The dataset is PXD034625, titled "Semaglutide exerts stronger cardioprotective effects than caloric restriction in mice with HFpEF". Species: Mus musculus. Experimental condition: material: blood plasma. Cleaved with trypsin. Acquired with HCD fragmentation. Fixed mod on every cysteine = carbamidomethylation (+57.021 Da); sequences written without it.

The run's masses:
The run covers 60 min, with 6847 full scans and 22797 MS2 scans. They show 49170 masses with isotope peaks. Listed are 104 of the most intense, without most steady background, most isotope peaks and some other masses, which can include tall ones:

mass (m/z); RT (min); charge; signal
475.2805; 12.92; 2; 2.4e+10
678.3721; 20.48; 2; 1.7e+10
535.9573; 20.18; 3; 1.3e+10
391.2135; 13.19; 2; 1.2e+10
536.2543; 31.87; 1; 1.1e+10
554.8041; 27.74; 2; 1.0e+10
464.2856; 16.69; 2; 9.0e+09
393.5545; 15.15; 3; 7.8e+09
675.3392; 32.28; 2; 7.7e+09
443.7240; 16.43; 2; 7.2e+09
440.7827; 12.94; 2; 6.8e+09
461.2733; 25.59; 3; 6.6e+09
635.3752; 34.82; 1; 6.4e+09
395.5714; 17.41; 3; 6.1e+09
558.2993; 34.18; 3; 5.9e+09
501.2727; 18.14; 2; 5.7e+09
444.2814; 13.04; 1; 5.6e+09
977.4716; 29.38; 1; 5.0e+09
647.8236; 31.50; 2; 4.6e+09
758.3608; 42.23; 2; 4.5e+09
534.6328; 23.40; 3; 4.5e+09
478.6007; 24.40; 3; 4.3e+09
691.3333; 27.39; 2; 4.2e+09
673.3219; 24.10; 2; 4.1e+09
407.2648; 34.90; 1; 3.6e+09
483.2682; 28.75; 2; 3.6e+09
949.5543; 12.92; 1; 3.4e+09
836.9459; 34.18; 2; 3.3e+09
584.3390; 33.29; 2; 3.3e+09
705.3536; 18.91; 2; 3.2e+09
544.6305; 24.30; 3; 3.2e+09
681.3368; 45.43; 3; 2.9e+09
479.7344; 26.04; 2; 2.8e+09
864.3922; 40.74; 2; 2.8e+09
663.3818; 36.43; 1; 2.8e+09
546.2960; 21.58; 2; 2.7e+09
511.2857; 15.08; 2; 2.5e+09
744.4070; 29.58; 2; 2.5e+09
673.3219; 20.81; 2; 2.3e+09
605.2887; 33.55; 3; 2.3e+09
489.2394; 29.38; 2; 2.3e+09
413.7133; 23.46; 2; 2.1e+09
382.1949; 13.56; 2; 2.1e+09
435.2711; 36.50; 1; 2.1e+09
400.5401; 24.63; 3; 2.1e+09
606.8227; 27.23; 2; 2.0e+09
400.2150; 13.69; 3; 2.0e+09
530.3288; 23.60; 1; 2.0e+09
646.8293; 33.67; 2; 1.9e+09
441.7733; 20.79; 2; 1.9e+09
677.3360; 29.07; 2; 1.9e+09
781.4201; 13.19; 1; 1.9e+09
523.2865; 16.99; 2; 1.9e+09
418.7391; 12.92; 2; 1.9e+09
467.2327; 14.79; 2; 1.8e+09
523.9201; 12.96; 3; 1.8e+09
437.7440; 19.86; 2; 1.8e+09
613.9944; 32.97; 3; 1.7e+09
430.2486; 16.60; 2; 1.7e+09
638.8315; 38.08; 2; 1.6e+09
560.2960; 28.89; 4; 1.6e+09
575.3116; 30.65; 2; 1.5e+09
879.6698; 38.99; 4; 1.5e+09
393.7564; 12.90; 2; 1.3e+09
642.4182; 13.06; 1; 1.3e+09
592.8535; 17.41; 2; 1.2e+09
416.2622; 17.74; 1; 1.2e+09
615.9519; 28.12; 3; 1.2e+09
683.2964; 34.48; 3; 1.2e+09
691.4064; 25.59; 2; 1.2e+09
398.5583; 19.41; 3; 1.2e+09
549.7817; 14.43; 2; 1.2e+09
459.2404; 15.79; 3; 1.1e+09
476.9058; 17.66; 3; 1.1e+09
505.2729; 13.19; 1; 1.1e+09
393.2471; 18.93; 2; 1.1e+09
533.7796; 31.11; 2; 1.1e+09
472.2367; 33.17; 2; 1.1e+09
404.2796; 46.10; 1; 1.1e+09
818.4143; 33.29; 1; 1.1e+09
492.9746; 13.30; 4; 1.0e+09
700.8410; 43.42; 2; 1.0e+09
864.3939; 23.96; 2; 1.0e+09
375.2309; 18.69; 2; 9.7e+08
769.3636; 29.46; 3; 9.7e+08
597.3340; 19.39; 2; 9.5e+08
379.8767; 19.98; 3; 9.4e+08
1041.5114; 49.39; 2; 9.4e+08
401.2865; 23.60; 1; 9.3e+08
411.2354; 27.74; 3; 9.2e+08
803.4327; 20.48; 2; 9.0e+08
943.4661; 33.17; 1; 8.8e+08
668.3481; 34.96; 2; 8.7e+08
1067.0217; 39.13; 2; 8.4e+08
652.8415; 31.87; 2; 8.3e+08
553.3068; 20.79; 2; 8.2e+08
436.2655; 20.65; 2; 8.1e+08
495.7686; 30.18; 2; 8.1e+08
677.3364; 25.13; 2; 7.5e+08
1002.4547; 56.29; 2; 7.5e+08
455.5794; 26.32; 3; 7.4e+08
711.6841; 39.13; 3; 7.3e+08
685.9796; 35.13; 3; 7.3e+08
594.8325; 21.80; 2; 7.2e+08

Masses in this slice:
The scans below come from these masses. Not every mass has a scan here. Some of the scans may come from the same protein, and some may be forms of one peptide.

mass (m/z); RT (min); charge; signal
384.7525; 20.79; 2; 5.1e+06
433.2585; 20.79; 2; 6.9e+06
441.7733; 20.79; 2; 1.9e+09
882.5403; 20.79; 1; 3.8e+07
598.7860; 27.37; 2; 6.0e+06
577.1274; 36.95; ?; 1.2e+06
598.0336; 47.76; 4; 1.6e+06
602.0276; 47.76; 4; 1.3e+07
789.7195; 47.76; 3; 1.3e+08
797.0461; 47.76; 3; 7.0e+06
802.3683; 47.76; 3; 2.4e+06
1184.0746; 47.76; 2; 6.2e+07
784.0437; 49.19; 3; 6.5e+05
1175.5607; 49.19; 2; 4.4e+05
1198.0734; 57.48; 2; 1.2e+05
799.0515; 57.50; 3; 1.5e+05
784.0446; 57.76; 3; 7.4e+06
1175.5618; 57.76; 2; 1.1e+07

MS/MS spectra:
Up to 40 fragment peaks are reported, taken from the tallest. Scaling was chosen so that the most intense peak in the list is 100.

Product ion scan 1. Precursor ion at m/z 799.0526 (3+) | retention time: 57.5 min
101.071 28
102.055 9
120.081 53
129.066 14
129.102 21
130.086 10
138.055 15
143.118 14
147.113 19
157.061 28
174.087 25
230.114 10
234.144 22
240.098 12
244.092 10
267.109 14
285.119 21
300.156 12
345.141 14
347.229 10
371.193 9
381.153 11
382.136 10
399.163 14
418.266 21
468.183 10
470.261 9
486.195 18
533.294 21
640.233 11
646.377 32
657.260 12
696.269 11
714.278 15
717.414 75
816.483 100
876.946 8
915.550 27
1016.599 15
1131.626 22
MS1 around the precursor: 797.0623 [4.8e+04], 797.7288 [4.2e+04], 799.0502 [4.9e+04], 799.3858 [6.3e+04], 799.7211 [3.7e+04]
Peptide candidates:
#1 [Formyl]-QQNSNGGFSSTQDTVVALDALSK	90%
Ion assignments:
101.071 28 imm. Q
102.055 9 unknown
120.081 53 imm. F
129.066 14 a1
129.102 21 y1-H2O
130.086 10 y1-NH3
138.055 15 unknown
143.118 14 unknown
147.113 19 y1
157.061 28 b1
174.087 25 unknown
230.114 10 internal TQ
234.144 22 y2
240.098 12 unknown
244.092 10 internal QD
267.109 14 b2-H2O
285.119 21 b2
300.156 12 internal ALD
345.141 14 internal TQD
347.229 10 y3
371.193 9 internal ALDA
381.153 11 b3-H2O
382.136 10 b3-NH3
399.163 14 b3
418.266 21 y4
468.183 10 b4-H2O
470.261 9 unknown
486.195 18 b4
533.294 21 y5
640.233 11 b6-NH3
646.377 32 y6
657.260 12 b6
696.269 11 b7-H2O
714.278 15 b7
717.414 75 y7
816.483 100 y8
876.946 8 unknown
915.550 27 y9
1016.599 15 y10
1131.626 22 y11

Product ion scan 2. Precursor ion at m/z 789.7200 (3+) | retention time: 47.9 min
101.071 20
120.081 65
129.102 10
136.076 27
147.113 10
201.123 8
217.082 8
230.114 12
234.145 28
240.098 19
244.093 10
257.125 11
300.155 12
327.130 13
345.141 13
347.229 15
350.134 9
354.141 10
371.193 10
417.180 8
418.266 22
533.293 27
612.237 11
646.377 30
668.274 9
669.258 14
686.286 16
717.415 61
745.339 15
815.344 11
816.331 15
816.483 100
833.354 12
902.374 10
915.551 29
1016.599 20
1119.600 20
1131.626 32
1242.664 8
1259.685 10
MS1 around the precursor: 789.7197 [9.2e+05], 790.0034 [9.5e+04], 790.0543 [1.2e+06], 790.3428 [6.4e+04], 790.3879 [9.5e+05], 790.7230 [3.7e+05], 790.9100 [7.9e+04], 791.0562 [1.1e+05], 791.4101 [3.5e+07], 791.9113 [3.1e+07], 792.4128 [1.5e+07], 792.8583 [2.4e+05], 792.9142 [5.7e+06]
Compared with scan 1, the neutral mass is about 28.00 Da lighter. Shared peaks include that scan's y4, y5, y6, y7, y8, y9, y10 and y11. Moved by the same mass: scan 1's b2 to 257.13, b7 to 686.29.
Peptide candidates:
#1 QQNSNGGFSSTQDTVVALDALSK	99%
Ion assignments:
101.071 20 a1
120.081 65 imm. F
129.102 10 y1-H2O
136.076 27 unknown
147.113 10 y1
201.123 8 y4-NH3(2+)
217.082 8 internal DT
230.114 12 internal TQ
234.145 28 y2
240.098 19 b2-NH3
244.093 10 internal QD
257.125 11 b2
300.155 12 internal ALD
327.130 13 internal TQD-H2O
345.141 13 internal TQD
347.229 15 y3
350.134 9 unknown
354.141 10 b3-NH3
371.193 10 internal ALDA
417.180 8 unknown
418.266 22 y4
533.293 27 y5
612.237 11 b6-NH3
646.377 30 y6
668.274 9 b7-H2O
669.258 14 b7-NH3
686.286 16 b7
717.415 61 y7
745.339 15 unknown
815.344 11 b8-H2O
816.331 15 b8-NH3
816.483 100 y8
833.354 12 b8
902.374 10 b9-H2O
915.551 29 y9
1016.599 20 y10
1119.600 20 unknown
1131.626 32 y11
1242.664 8 y12-NH3
1259.685 10 y12

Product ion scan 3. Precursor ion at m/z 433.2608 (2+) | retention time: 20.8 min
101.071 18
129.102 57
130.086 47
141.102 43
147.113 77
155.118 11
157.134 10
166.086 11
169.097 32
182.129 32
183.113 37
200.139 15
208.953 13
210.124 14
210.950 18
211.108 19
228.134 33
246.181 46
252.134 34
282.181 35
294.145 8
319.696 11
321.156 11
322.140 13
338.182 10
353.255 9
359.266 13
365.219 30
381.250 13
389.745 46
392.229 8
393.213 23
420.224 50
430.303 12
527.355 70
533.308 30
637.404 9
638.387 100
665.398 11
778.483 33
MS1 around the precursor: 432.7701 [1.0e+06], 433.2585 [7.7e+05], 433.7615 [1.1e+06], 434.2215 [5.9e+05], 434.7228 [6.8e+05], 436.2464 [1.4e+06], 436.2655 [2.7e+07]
Peptide candidates:
#1 NLQ[Ammonia-loss]PAIVK	45%
#2 N[Ammonia-loss]LQPAIVK	40%
Ion assignments, assuming the first:
101.071 18 unknown
129.102 57 y1-H2O
130.086 47 y1-NH3
141.102 43 internal PA-CO
147.113 77 y1
155.118 11 unknown
157.134 10 unknown
166.086 11 unknown
169.097 32 internal PA
182.129 32 unknown
183.113 37 unknown
200.139 15 a2
208.953 13 unknown
210.124 14 b2-H2O
210.950 18 unknown
211.108 19 b2-NH3
228.134 33 b2
246.181 46 y2
252.134 34 unknown
282.181 35 internal PAI
294.145 8 unknown
319.696 11 y6(2+)
321.156 11 b3-H2O
322.140 13 b3-NH3
338.182 10 unknown
353.255 9 unknown
359.266 13 y3
365.219 30 unknown
381.250 13 internal PAIV
389.745 46 unknown
392.229 8 unknown
393.213 23 internal LQ[Ammonia-loss]PA
420.224 50 unknown
430.303 12 y4
527.355 70 y5
533.308 30 unknown
637.404 9 unknown
638.387 100 y6
665.398 11 unknown
778.483 33 unknown

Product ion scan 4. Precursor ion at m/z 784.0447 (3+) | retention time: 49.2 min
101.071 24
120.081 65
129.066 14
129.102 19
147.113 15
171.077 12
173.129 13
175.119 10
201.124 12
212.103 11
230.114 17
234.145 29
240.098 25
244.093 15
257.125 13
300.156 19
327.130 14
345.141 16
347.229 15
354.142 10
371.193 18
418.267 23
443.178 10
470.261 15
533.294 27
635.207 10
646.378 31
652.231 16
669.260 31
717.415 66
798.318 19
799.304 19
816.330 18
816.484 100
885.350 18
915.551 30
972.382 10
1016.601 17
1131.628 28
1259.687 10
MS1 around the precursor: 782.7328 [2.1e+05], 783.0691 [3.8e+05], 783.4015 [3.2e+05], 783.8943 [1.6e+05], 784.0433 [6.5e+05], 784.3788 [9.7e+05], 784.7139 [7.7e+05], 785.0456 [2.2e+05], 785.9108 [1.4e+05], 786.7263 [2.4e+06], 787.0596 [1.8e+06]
Relative to scan 2, this peptide measures about 17.03 Da lighter. Shared peaks include that scan's y5, y6, y7, y8, y9, y10, y11 and y12. Moved by the same mass: that scan's b2 to 240.10, b7 to 669.26, b8 to 816.33.
Peptide candidates:
#1 [Gln->pyro-Glu]-QQNSNGGFSSTQDTVVALDALSK	99%
Ion assignments:
101.071 24 imm. Q
120.081 65 imm. F
129.066 14 unknown
129.102 19 y1-H2O
147.113 15 y1
171.077 12 unknown
173.129 13 unknown
175.119 10 unknown
201.124 12 y4-NH3(2+)
212.103 11 a2
230.114 17 internal TQ
234.145 29 y2
240.098 25 b2
244.093 15 internal QD
257.125 13 unknown
300.156 19 internal ALD
327.130 14 internal TQD-H2O
345.141 16 internal TQD
347.229 15 y3
354.142 10 b3
371.193 18 internal ALDA
418.267 23 y4
443.178 10 unknown
470.261 15 unknown
533.294 27 y5
635.207 10 unknown
646.378 31 y6
652.231 16 b7-NH3
669.260 31 b7
717.415 66 y7
798.318 19 b8-H2O
799.304 19 b8-NH3
816.330 18 b8
816.484 100 y8
885.350 18 b9-H2O
915.551 30 y9
972.382 10 b10-H2O
1016.601 17 y10
1131.628 28 y11
1259.687 10 y12

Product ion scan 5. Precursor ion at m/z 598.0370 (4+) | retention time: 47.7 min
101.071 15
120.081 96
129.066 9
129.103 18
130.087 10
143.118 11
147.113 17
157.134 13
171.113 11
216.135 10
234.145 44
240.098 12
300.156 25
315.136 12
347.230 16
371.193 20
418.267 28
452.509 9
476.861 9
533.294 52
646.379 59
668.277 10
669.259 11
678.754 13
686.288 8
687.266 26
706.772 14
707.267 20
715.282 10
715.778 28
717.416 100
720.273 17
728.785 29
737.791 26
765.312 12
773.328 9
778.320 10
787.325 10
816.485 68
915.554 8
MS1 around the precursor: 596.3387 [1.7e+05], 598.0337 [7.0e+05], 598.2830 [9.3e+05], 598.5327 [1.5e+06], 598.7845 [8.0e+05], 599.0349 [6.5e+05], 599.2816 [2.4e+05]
Peptide candidates:
#1 QQNSNGGFSSTQDTVVALDALSK, carrying a sodium ion in place of a proton (+21.982 Da) at an undetermined site	40%
Ion assignments:
101.071 15 a1
120.081 96 imm. F
129.066 9 unknown
129.103 18 y1-H2O
130.087 10 y1-NH3
143.118 11 internal VA-CO
147.113 17 y1
157.134 13 unknown
171.113 11 internal VA
216.135 10 y2-H2O
234.145 44 y2
240.098 12 b2-NH3
300.156 25 internal ALD
315.136 12 unknown
347.230 16 y3
371.193 20 internal ALDA
418.267 28 y4
452.509 9 unknown
476.861 9 unknown
533.294 52 y5
646.379 59 y6
668.277 10 b7-H2O
669.259 11 b7-NH3
678.754 13 unknown
686.288 8 b7
687.266 26 unknown
706.772 14 unknown
707.267 20 unknown
715.282 10 unknown
715.778 28 unknown
717.416 100 y7
720.273 17 unknown
728.785 29 unknown
737.791 26 unknown
765.312 12 unknown
773.328 9 unknown
778.320 10 unknown
787.325 10 unknown
816.485 68 y8
915.554 8 y9

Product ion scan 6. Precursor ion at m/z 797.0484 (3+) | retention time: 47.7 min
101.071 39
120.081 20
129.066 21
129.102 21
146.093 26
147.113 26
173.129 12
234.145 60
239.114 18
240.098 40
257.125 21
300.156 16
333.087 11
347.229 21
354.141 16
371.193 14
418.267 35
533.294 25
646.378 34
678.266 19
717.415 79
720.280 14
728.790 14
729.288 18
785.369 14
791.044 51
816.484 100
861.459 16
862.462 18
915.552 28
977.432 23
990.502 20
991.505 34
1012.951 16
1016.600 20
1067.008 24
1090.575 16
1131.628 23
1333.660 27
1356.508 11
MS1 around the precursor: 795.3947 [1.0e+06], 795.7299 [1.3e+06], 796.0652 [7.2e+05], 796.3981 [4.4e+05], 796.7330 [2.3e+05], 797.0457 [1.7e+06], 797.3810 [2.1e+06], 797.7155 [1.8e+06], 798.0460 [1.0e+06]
Relative to scan 2, the neutral mass is about 21.99 Da heavier. Recurring here: scan 2's y3, y4, y5, y6, y7, y8, y9 and y10.
Peptide candidates:
#1 QQNSNGGFSSTQDTVVALDALSK, carrying a sodium ion in place of a proton (+21.982 Da) at an undetermined site	90%
Ion assignments:
101.071 39 a1
120.081 20 imm. F
129.066 21 unknown
129.102 21 y1-H2O
146.093 26 unknown
147.113 26 y1
173.129 12 unknown
234.145 60 y2
239.114 18 b2-H2O
240.098 40 b2-NH3
257.125 21 b2
300.156 16 internal ALD
333.087 11 unknown
347.229 21 y3
354.141 16 b3-NH3
371.193 14 internal ALDA
418.267 35 y4
533.294 25 y5
646.378 34 y6
678.266 19 unknown
717.415 79 y7
720.280 14 unknown
728.790 14 unknown
729.288 18 unknown
785.369 14 unknown
791.044 51 precursor-H2O(3+)
816.484 100 y8
861.459 16 unknown
862.462 18 unknown
915.552 28 y9
977.432 23 unknown
990.502 20 unknown
991.505 34 unknown
1012.951 16 unknown
1016.600 20 y10
1067.008 24 y21(2+)
1090.575 16 unknown
1131.628 23 unknown
1333.660 27 unknown
1356.508 11 b13-NH3

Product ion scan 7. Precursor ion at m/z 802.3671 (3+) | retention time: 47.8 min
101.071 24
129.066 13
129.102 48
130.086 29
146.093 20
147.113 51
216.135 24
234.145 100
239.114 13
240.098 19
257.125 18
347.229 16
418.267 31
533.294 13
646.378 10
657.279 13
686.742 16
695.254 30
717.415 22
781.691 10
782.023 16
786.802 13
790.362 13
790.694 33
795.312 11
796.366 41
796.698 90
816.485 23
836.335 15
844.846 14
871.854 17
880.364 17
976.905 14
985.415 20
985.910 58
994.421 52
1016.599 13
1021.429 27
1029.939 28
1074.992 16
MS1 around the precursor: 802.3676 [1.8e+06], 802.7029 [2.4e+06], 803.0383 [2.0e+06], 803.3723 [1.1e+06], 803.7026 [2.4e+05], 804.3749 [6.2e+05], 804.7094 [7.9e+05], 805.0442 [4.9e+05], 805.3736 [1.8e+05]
Peptide candidates:
#1 QQNSNGGFSSTQDTVVALDALSK + a calcium ion in place of two protons (+37.947 Da) (site open)	40%
Ion assignments:
101.071 24 a1
129.066 13 unknown
129.102 48 y1-H2O
130.086 29 y1-NH3
146.093 20 unknown
147.113 51 y1
216.135 24 y2-H2O
234.145 100 y2
239.114 13 b2-H2O
240.098 19 b2-NH3
257.125 18 b2
347.229 16 y3
418.267 31 y4
533.294 13 y5
646.378 10 y6
657.279 13 unknown
686.742 16 unknown
695.254 30 unknown
717.415 22 y7
781.691 10 unknown
782.023 16 unknown
786.802 13 unknown
790.362 13 unknown
790.694 33 unknown
795.312 11 unknown
796.366 41 precursor-H2O(3+)
796.698 90 precursor-NH3(3+)
816.485 23 y8
836.335 15 unknown
844.846 14 unknown
871.854 17 unknown
880.364 17 unknown
976.905 14 unknown
985.415 20 unknown
985.910 58 unknown
994.421 52 unknown
1016.599 13 y10
1021.429 27 unknown
1029.939 28 unknown
1074.992 16 y21(2+)

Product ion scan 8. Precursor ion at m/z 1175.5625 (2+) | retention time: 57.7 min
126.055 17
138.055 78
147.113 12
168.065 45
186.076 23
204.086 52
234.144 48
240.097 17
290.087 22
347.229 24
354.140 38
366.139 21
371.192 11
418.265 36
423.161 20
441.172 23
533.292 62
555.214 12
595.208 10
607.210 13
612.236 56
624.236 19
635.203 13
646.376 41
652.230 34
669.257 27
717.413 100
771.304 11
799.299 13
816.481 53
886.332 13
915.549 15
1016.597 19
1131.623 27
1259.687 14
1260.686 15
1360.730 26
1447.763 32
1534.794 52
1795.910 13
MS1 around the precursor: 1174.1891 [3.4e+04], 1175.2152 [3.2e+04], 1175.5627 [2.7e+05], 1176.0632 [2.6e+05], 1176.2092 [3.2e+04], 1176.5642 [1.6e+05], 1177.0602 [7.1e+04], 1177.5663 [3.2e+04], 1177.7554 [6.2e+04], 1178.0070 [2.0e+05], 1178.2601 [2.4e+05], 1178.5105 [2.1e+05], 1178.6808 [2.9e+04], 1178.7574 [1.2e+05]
The same neutral mass as scan 4, at another charge, but 8 min later. Shared peaks include that scan's y5, y6, y7, y8, y9, y10, y11 and y12.
Peptide candidates:
#1 [Gln->pyro-Glu]-QQNSNGGFSSTQDTVVALDALSK	99%
Ion assignments:
126.055 17 unknown
138.055 78 unknown
147.113 12 y1
168.065 45 unknown
186.076 23 unknown
204.086 52 unknown
234.144 48 y2
240.097 17 b2
290.087 22 unknown
347.229 24 y3
354.140 38 b3
366.139 21 unknown
371.192 11 internal ALDA
418.265 36 y4
423.161 20 b4-H2O
441.172 23 b4
533.292 62 y5
555.214 12 b5
595.208 10 b6-NH3
607.210 13 unknown
612.236 56 b6
624.236 19 unknown
635.203 13 unknown
646.376 41 y6
652.230 34 b7-NH3
669.257 27 b7
717.413 100 y7
771.304 11 unknown
799.299 13 b8-NH3
816.481 53 y8
886.332 13 b9-NH3
915.549 15 y9
1016.597 19 y10
1131.623 27 y11
1259.687 14 y12
1260.686 15 y12+i
1360.730 26 y13
1447.763 32 y14
1534.794 52 y15
1795.910 13 y18

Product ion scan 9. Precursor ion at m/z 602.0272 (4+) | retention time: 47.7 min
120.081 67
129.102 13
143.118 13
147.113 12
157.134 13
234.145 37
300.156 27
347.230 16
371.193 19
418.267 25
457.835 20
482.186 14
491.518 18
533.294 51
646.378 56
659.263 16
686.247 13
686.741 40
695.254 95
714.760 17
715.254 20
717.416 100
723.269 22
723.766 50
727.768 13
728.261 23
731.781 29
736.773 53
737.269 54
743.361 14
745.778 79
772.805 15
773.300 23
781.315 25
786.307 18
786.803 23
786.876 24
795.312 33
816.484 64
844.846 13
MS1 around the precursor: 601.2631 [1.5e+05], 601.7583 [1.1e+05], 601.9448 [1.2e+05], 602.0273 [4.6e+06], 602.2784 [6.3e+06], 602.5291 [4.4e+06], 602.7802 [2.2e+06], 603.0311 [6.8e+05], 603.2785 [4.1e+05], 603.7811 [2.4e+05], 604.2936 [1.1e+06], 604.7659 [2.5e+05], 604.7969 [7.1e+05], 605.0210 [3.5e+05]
Peptide candidates:
#1 QQNSNGGFSSTQDTVVALDALSK with a calcium ion in place of two protons (+37.947 Da); the site is not settled	40%
Ion assignments:
120.081 67 imm. F
129.102 13 y1-H2O
143.118 13 unknown
147.113 12 y1
157.134 13 unknown
234.145 37 y2
300.156 27 internal ALD
347.230 16 y3
371.193 19 internal ALDA
418.267 25 y4
457.835 20 unknown
482.186 14 unknown
491.518 18 unknown
533.294 51 y5
646.378 56 y6
659.263 16 unknown
686.247 13 unknown
686.741 40 unknown
695.254 95 unknown
714.760 17 unknown
715.254 20 unknown
717.416 100 y7
723.269 22 unknown
723.766 50 unknown
727.768 13 unknown
728.261 23 unknown
731.781 29 unknown
736.773 53 unknown
737.269 54 unknown
743.361 14 y14(2+)
745.778 79 unknown
772.805 15 unknown
773.300 23 unknown
781.315 25 unknown
786.307 18 unknown
786.803 23 unknown
786.876 24 y15(2+)
795.312 33 unknown
816.484 64 y8
844.846 13 unknown

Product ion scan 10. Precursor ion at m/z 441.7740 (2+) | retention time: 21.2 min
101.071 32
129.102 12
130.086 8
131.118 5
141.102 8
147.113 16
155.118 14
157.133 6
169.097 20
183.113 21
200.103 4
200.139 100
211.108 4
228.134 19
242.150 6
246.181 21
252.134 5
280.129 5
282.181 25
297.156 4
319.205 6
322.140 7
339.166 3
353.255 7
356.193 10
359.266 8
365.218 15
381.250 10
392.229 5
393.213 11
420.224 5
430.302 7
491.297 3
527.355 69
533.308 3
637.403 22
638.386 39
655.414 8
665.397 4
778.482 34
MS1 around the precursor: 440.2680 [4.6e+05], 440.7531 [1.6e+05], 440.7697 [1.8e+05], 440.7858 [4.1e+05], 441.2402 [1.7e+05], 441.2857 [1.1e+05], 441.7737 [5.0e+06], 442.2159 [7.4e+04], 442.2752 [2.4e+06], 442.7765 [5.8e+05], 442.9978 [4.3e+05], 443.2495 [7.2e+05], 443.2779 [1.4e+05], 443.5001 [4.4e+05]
Peptide candidates:
#1 NLQPAIVK	99%
Ion assignments:
101.071 32 imm. Q
129.102 12 y1-H2O
130.086 8 y1-NH3
131.118 5 unknown
141.102 8 internal PA-CO
147.113 16 y1
155.118 14 unknown
157.133 6 unknown
169.097 20 internal PA
183.113 21 unknown
200.103 4 unknown
200.139 100 a2
211.108 4 b2-NH3
228.134 19 b2
242.150 6 internal LQ
246.181 21 y2
252.134 5 unknown
280.129 5 unknown
282.181 25 internal PAI
297.156 4 internal QPA
319.205 6 unknown
322.140 7 unknown
339.166 3 b3-NH3
353.255 7 unknown
356.193 10 b3
359.266 8 y3
365.218 15 unknown
381.250 10 internal PAIV
392.229 5 unknown
393.213 11 unknown
420.224 5 unknown
430.302 7 y4
491.297 3 unknown
527.355 69 y5
533.308 3 unknown
637.403 22 unknown
638.386 39 y6-NH3
655.414 8 y6
665.397 4 unknown
778.482 34 unknown

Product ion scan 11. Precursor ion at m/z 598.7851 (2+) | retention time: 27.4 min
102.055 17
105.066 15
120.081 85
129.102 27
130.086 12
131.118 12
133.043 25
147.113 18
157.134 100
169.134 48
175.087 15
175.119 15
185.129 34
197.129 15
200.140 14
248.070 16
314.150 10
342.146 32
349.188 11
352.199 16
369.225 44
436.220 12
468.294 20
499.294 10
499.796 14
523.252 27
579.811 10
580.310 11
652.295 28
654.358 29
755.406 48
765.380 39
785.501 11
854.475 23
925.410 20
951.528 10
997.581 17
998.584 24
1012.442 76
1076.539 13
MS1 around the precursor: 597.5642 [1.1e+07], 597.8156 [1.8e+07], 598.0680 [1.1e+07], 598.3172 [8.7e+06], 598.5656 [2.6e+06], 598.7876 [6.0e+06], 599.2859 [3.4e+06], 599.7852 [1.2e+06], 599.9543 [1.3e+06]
Peptide candidates:
#1 ALSCLESSW[Oxidation]K	90%
Ion assignments:
102.055 17 imm. E
105.066 15 unknown
120.081 85 unknown
129.102 27 y1-H2O
130.086 12 y1-NH3
131.118 12 unknown
133.043 25 imm. C(cam)
147.113 18 y1
157.134 100 a2
169.134 48 unknown
175.087 15 unknown
175.119 15 unknown
185.129 34 b2
197.129 15 unknown
200.140 14 unknown
248.070 16 unknown
314.150 10 unknown
342.146 32 unknown
349.188 11 y2
352.199 16 unknown
369.225 44 unknown
436.220 12 y3
468.294 20 unknown
499.294 10 unknown
499.796 14 unknown
523.252 27 y4
579.811 10 unknown
580.310 11 unknown
652.295 28 y5
654.358 29 unknown
755.406 48 unknown
765.380 39 y6
785.501 11 unknown
854.475 23 unknown
925.410 20 y7
951.528 10 unknown
997.581 17 unknown
998.584 24 unknown
1012.442 76 y8
1076.539 13 unknown

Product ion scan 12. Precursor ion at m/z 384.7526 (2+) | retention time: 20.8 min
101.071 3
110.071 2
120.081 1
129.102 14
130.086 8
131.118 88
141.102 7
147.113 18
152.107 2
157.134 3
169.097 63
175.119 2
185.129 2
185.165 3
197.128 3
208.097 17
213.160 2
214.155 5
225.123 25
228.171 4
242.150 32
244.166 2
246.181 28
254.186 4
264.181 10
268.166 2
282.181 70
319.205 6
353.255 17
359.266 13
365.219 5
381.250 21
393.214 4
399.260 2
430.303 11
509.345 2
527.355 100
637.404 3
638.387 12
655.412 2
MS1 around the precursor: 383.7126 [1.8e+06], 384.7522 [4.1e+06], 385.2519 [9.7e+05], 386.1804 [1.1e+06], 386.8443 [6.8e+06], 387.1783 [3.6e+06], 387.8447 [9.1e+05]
Compared with scan 10, the neutral mass is about 114.04 Da lighter. The two peak together, so the shorter may have broken off the longer in the ion source. Recurring here: that scan's y1, y2, y3, y4, y5 and y6. Moved by the same mass: scan 10's b3 to 242.15 (b2 here).
Peptide candidates:
#1 LQPAIVK	99%
Ion assignments:
101.071 3 imm. Q
110.071 2 unknown
120.081 1 unknown
129.102 14 y1-H2O
130.086 8 y1-NH3
131.118 88 unknown
141.102 7 internal PA-CO
147.113 18 y1
152.107 2 unknown
157.134 3 internal AI-CO
169.097 63 internal PA
175.119 2 unknown
185.129 2 internal AI
185.165 3 internal IV-CO
197.128 3 unknown
208.097 17 unknown
213.160 2 internal IV
214.155 5 a2
225.123 25 b2-NH3
228.171 4 y2-H2O
242.150 32 b2
244.166 2 unknown
246.181 28 y2
254.186 4 unknown
264.181 10 y5(2+)
268.166 2 unknown
282.181 70 internal PAI
319.205 6 unknown
353.255 17 unknown
359.266 13 y3
365.219 5 unknown
381.250 21 internal PAIV
393.214 4 b4-NH3
399.260 2 unknown
430.303 11 y4
509.345 2 unknown
527.355 100 y5
637.404 3 unknown
638.387 12 y6-NH3
655.412 2 y6

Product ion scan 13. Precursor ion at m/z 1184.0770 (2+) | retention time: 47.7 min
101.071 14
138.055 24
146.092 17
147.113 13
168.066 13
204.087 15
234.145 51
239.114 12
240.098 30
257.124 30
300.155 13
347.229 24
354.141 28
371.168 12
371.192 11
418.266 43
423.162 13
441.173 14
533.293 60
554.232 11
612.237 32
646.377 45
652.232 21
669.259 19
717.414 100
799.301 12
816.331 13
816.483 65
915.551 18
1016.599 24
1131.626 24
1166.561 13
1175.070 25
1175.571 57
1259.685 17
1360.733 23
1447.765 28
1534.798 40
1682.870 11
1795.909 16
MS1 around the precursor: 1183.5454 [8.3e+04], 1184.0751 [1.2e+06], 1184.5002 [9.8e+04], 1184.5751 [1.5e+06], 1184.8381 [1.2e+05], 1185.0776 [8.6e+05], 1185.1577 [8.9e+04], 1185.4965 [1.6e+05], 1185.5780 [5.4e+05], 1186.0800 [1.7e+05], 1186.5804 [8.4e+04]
Same neutral mass as scan 2, at another charge and at about the same time. Recurring here: scan 2's y5, y6, y7, y8, y9, y10, y11 and y12.
Peptide candidates:
#1 QQNSNGGFSSTQDTVVALDALSK	99%
Ion assignments:
101.071 14 a1
138.055 24 unknown
146.092 17 unknown
147.113 13 y1
168.066 13 unknown
204.087 15 unknown
234.145 51 y2
239.114 12 b2-H2O
240.098 30 b2-NH3
257.124 30 b2
300.155 13 internal ALD
347.229 24 y3
354.141 28 b3-NH3
371.168 12 b3
371.192 11 internal ALDA
418.266 43 y4
423.162 13 unknown
441.173 14 b4-NH3
533.293 60 y5
554.232 11 b5-H2O
612.237 32 b6-NH3
646.377 45 y6
652.232 21 unknown
669.259 19 b7-NH3
717.414 100 y7
799.301 12 unknown
816.331 13 b8-NH3
816.483 65 y8
915.551 18 y9
1016.599 24 y10
1131.626 24 y11
1166.561 13 unknown
1175.070 25 precursor-H2O(2+)
1175.571 57 precursor-NH3(2+)
1259.685 17 y12
1360.733 23 y13
1447.765 28 y14
1534.798 40 y15
1682.870 11 unknown
1795.909 16 y18

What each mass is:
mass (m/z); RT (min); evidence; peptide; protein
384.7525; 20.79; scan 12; LQPAIVK; Mug1 (or a close relative)
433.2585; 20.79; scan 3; NLQ[Ammonia-loss]PAIVK (site uncertain); Mug1 (or a close relative)
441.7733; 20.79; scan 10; NLQPAIVK; Mug1 (or a close relative)
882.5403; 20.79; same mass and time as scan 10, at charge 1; NLQPAIVK; Mug1 (or a close relative)
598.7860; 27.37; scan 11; ALSCLESSW[Oxidation]K; Mug1 (or a close relative)
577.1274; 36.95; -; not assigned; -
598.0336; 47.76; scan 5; QQNSNGGFSSTQDTVVALDALSK with a sodium ion in place of a proton (+21.982 Da); the site is not settled (only a guess); Mug1 (or a close relative), if the peptide is right
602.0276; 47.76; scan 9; QQNSNGGFSSTQDTVVALDALSK with a calcium ion in place of two protons (+37.947 Da) (unlocalised) (only a guess); Mug1 (or a close relative), if the peptide is right
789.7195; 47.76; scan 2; QQNSNGGFSSTQDTVVALDALSK; Mug1 (or a close relative)
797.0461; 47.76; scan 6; QQNSNGGFSSTQDTVVALDALSK plus a sodium ion in place of a proton (+21.982 Da), site not determined; Mug1 (or a close relative)
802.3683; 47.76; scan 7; QQNSNGGFSSTQDTVVALDALSK + a calcium ion in place of two protons (+37.947 Da) (site open) (only a guess); Mug1 (or a close relative), if the peptide is right
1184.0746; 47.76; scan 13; QQNSNGGFSSTQDTVVALDALSK; Mug1 (or a close relative)
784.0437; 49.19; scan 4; [Gln->pyro-Glu]-QQNSNGGFSSTQDTVVALDALSK; Mug1 (or a close relative)
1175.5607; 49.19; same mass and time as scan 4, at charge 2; [Gln->pyro-Glu]-QQNSNGGFSSTQDTVVALDALSK; Mug1 (or a close relative)
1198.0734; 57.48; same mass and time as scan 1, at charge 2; [Formyl]-QQNSNGGFSSTQDTVVALDALSK; Mug1 (or a close relative)
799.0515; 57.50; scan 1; [Formyl]-QQNSNGGFSSTQDTVVALDALSK; Mug1 (or a close relative)
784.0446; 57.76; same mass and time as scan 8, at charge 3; [Gln->pyro-Glu]-QQNSNGGFSSTQDTVVALDALSK; Mug1 (or a close relative)
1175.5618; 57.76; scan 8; [Gln->pyro-Glu]-QQNSNGGFSSTQDTVVALDALSK; Mug1 (or a close relative)

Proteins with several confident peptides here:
- Scans 1, 2, 3, 4, 6, 8, 10, 11, 12 and 13: 4 peptides of Murinoglobulin-1 (Mug1, P28665). These scans cover residues 1126-1135, 1243-1265 and 1443-1450 of its 1476 residues. Each could also come from a close relative. Scans 5, 7 and 9 may belong here too.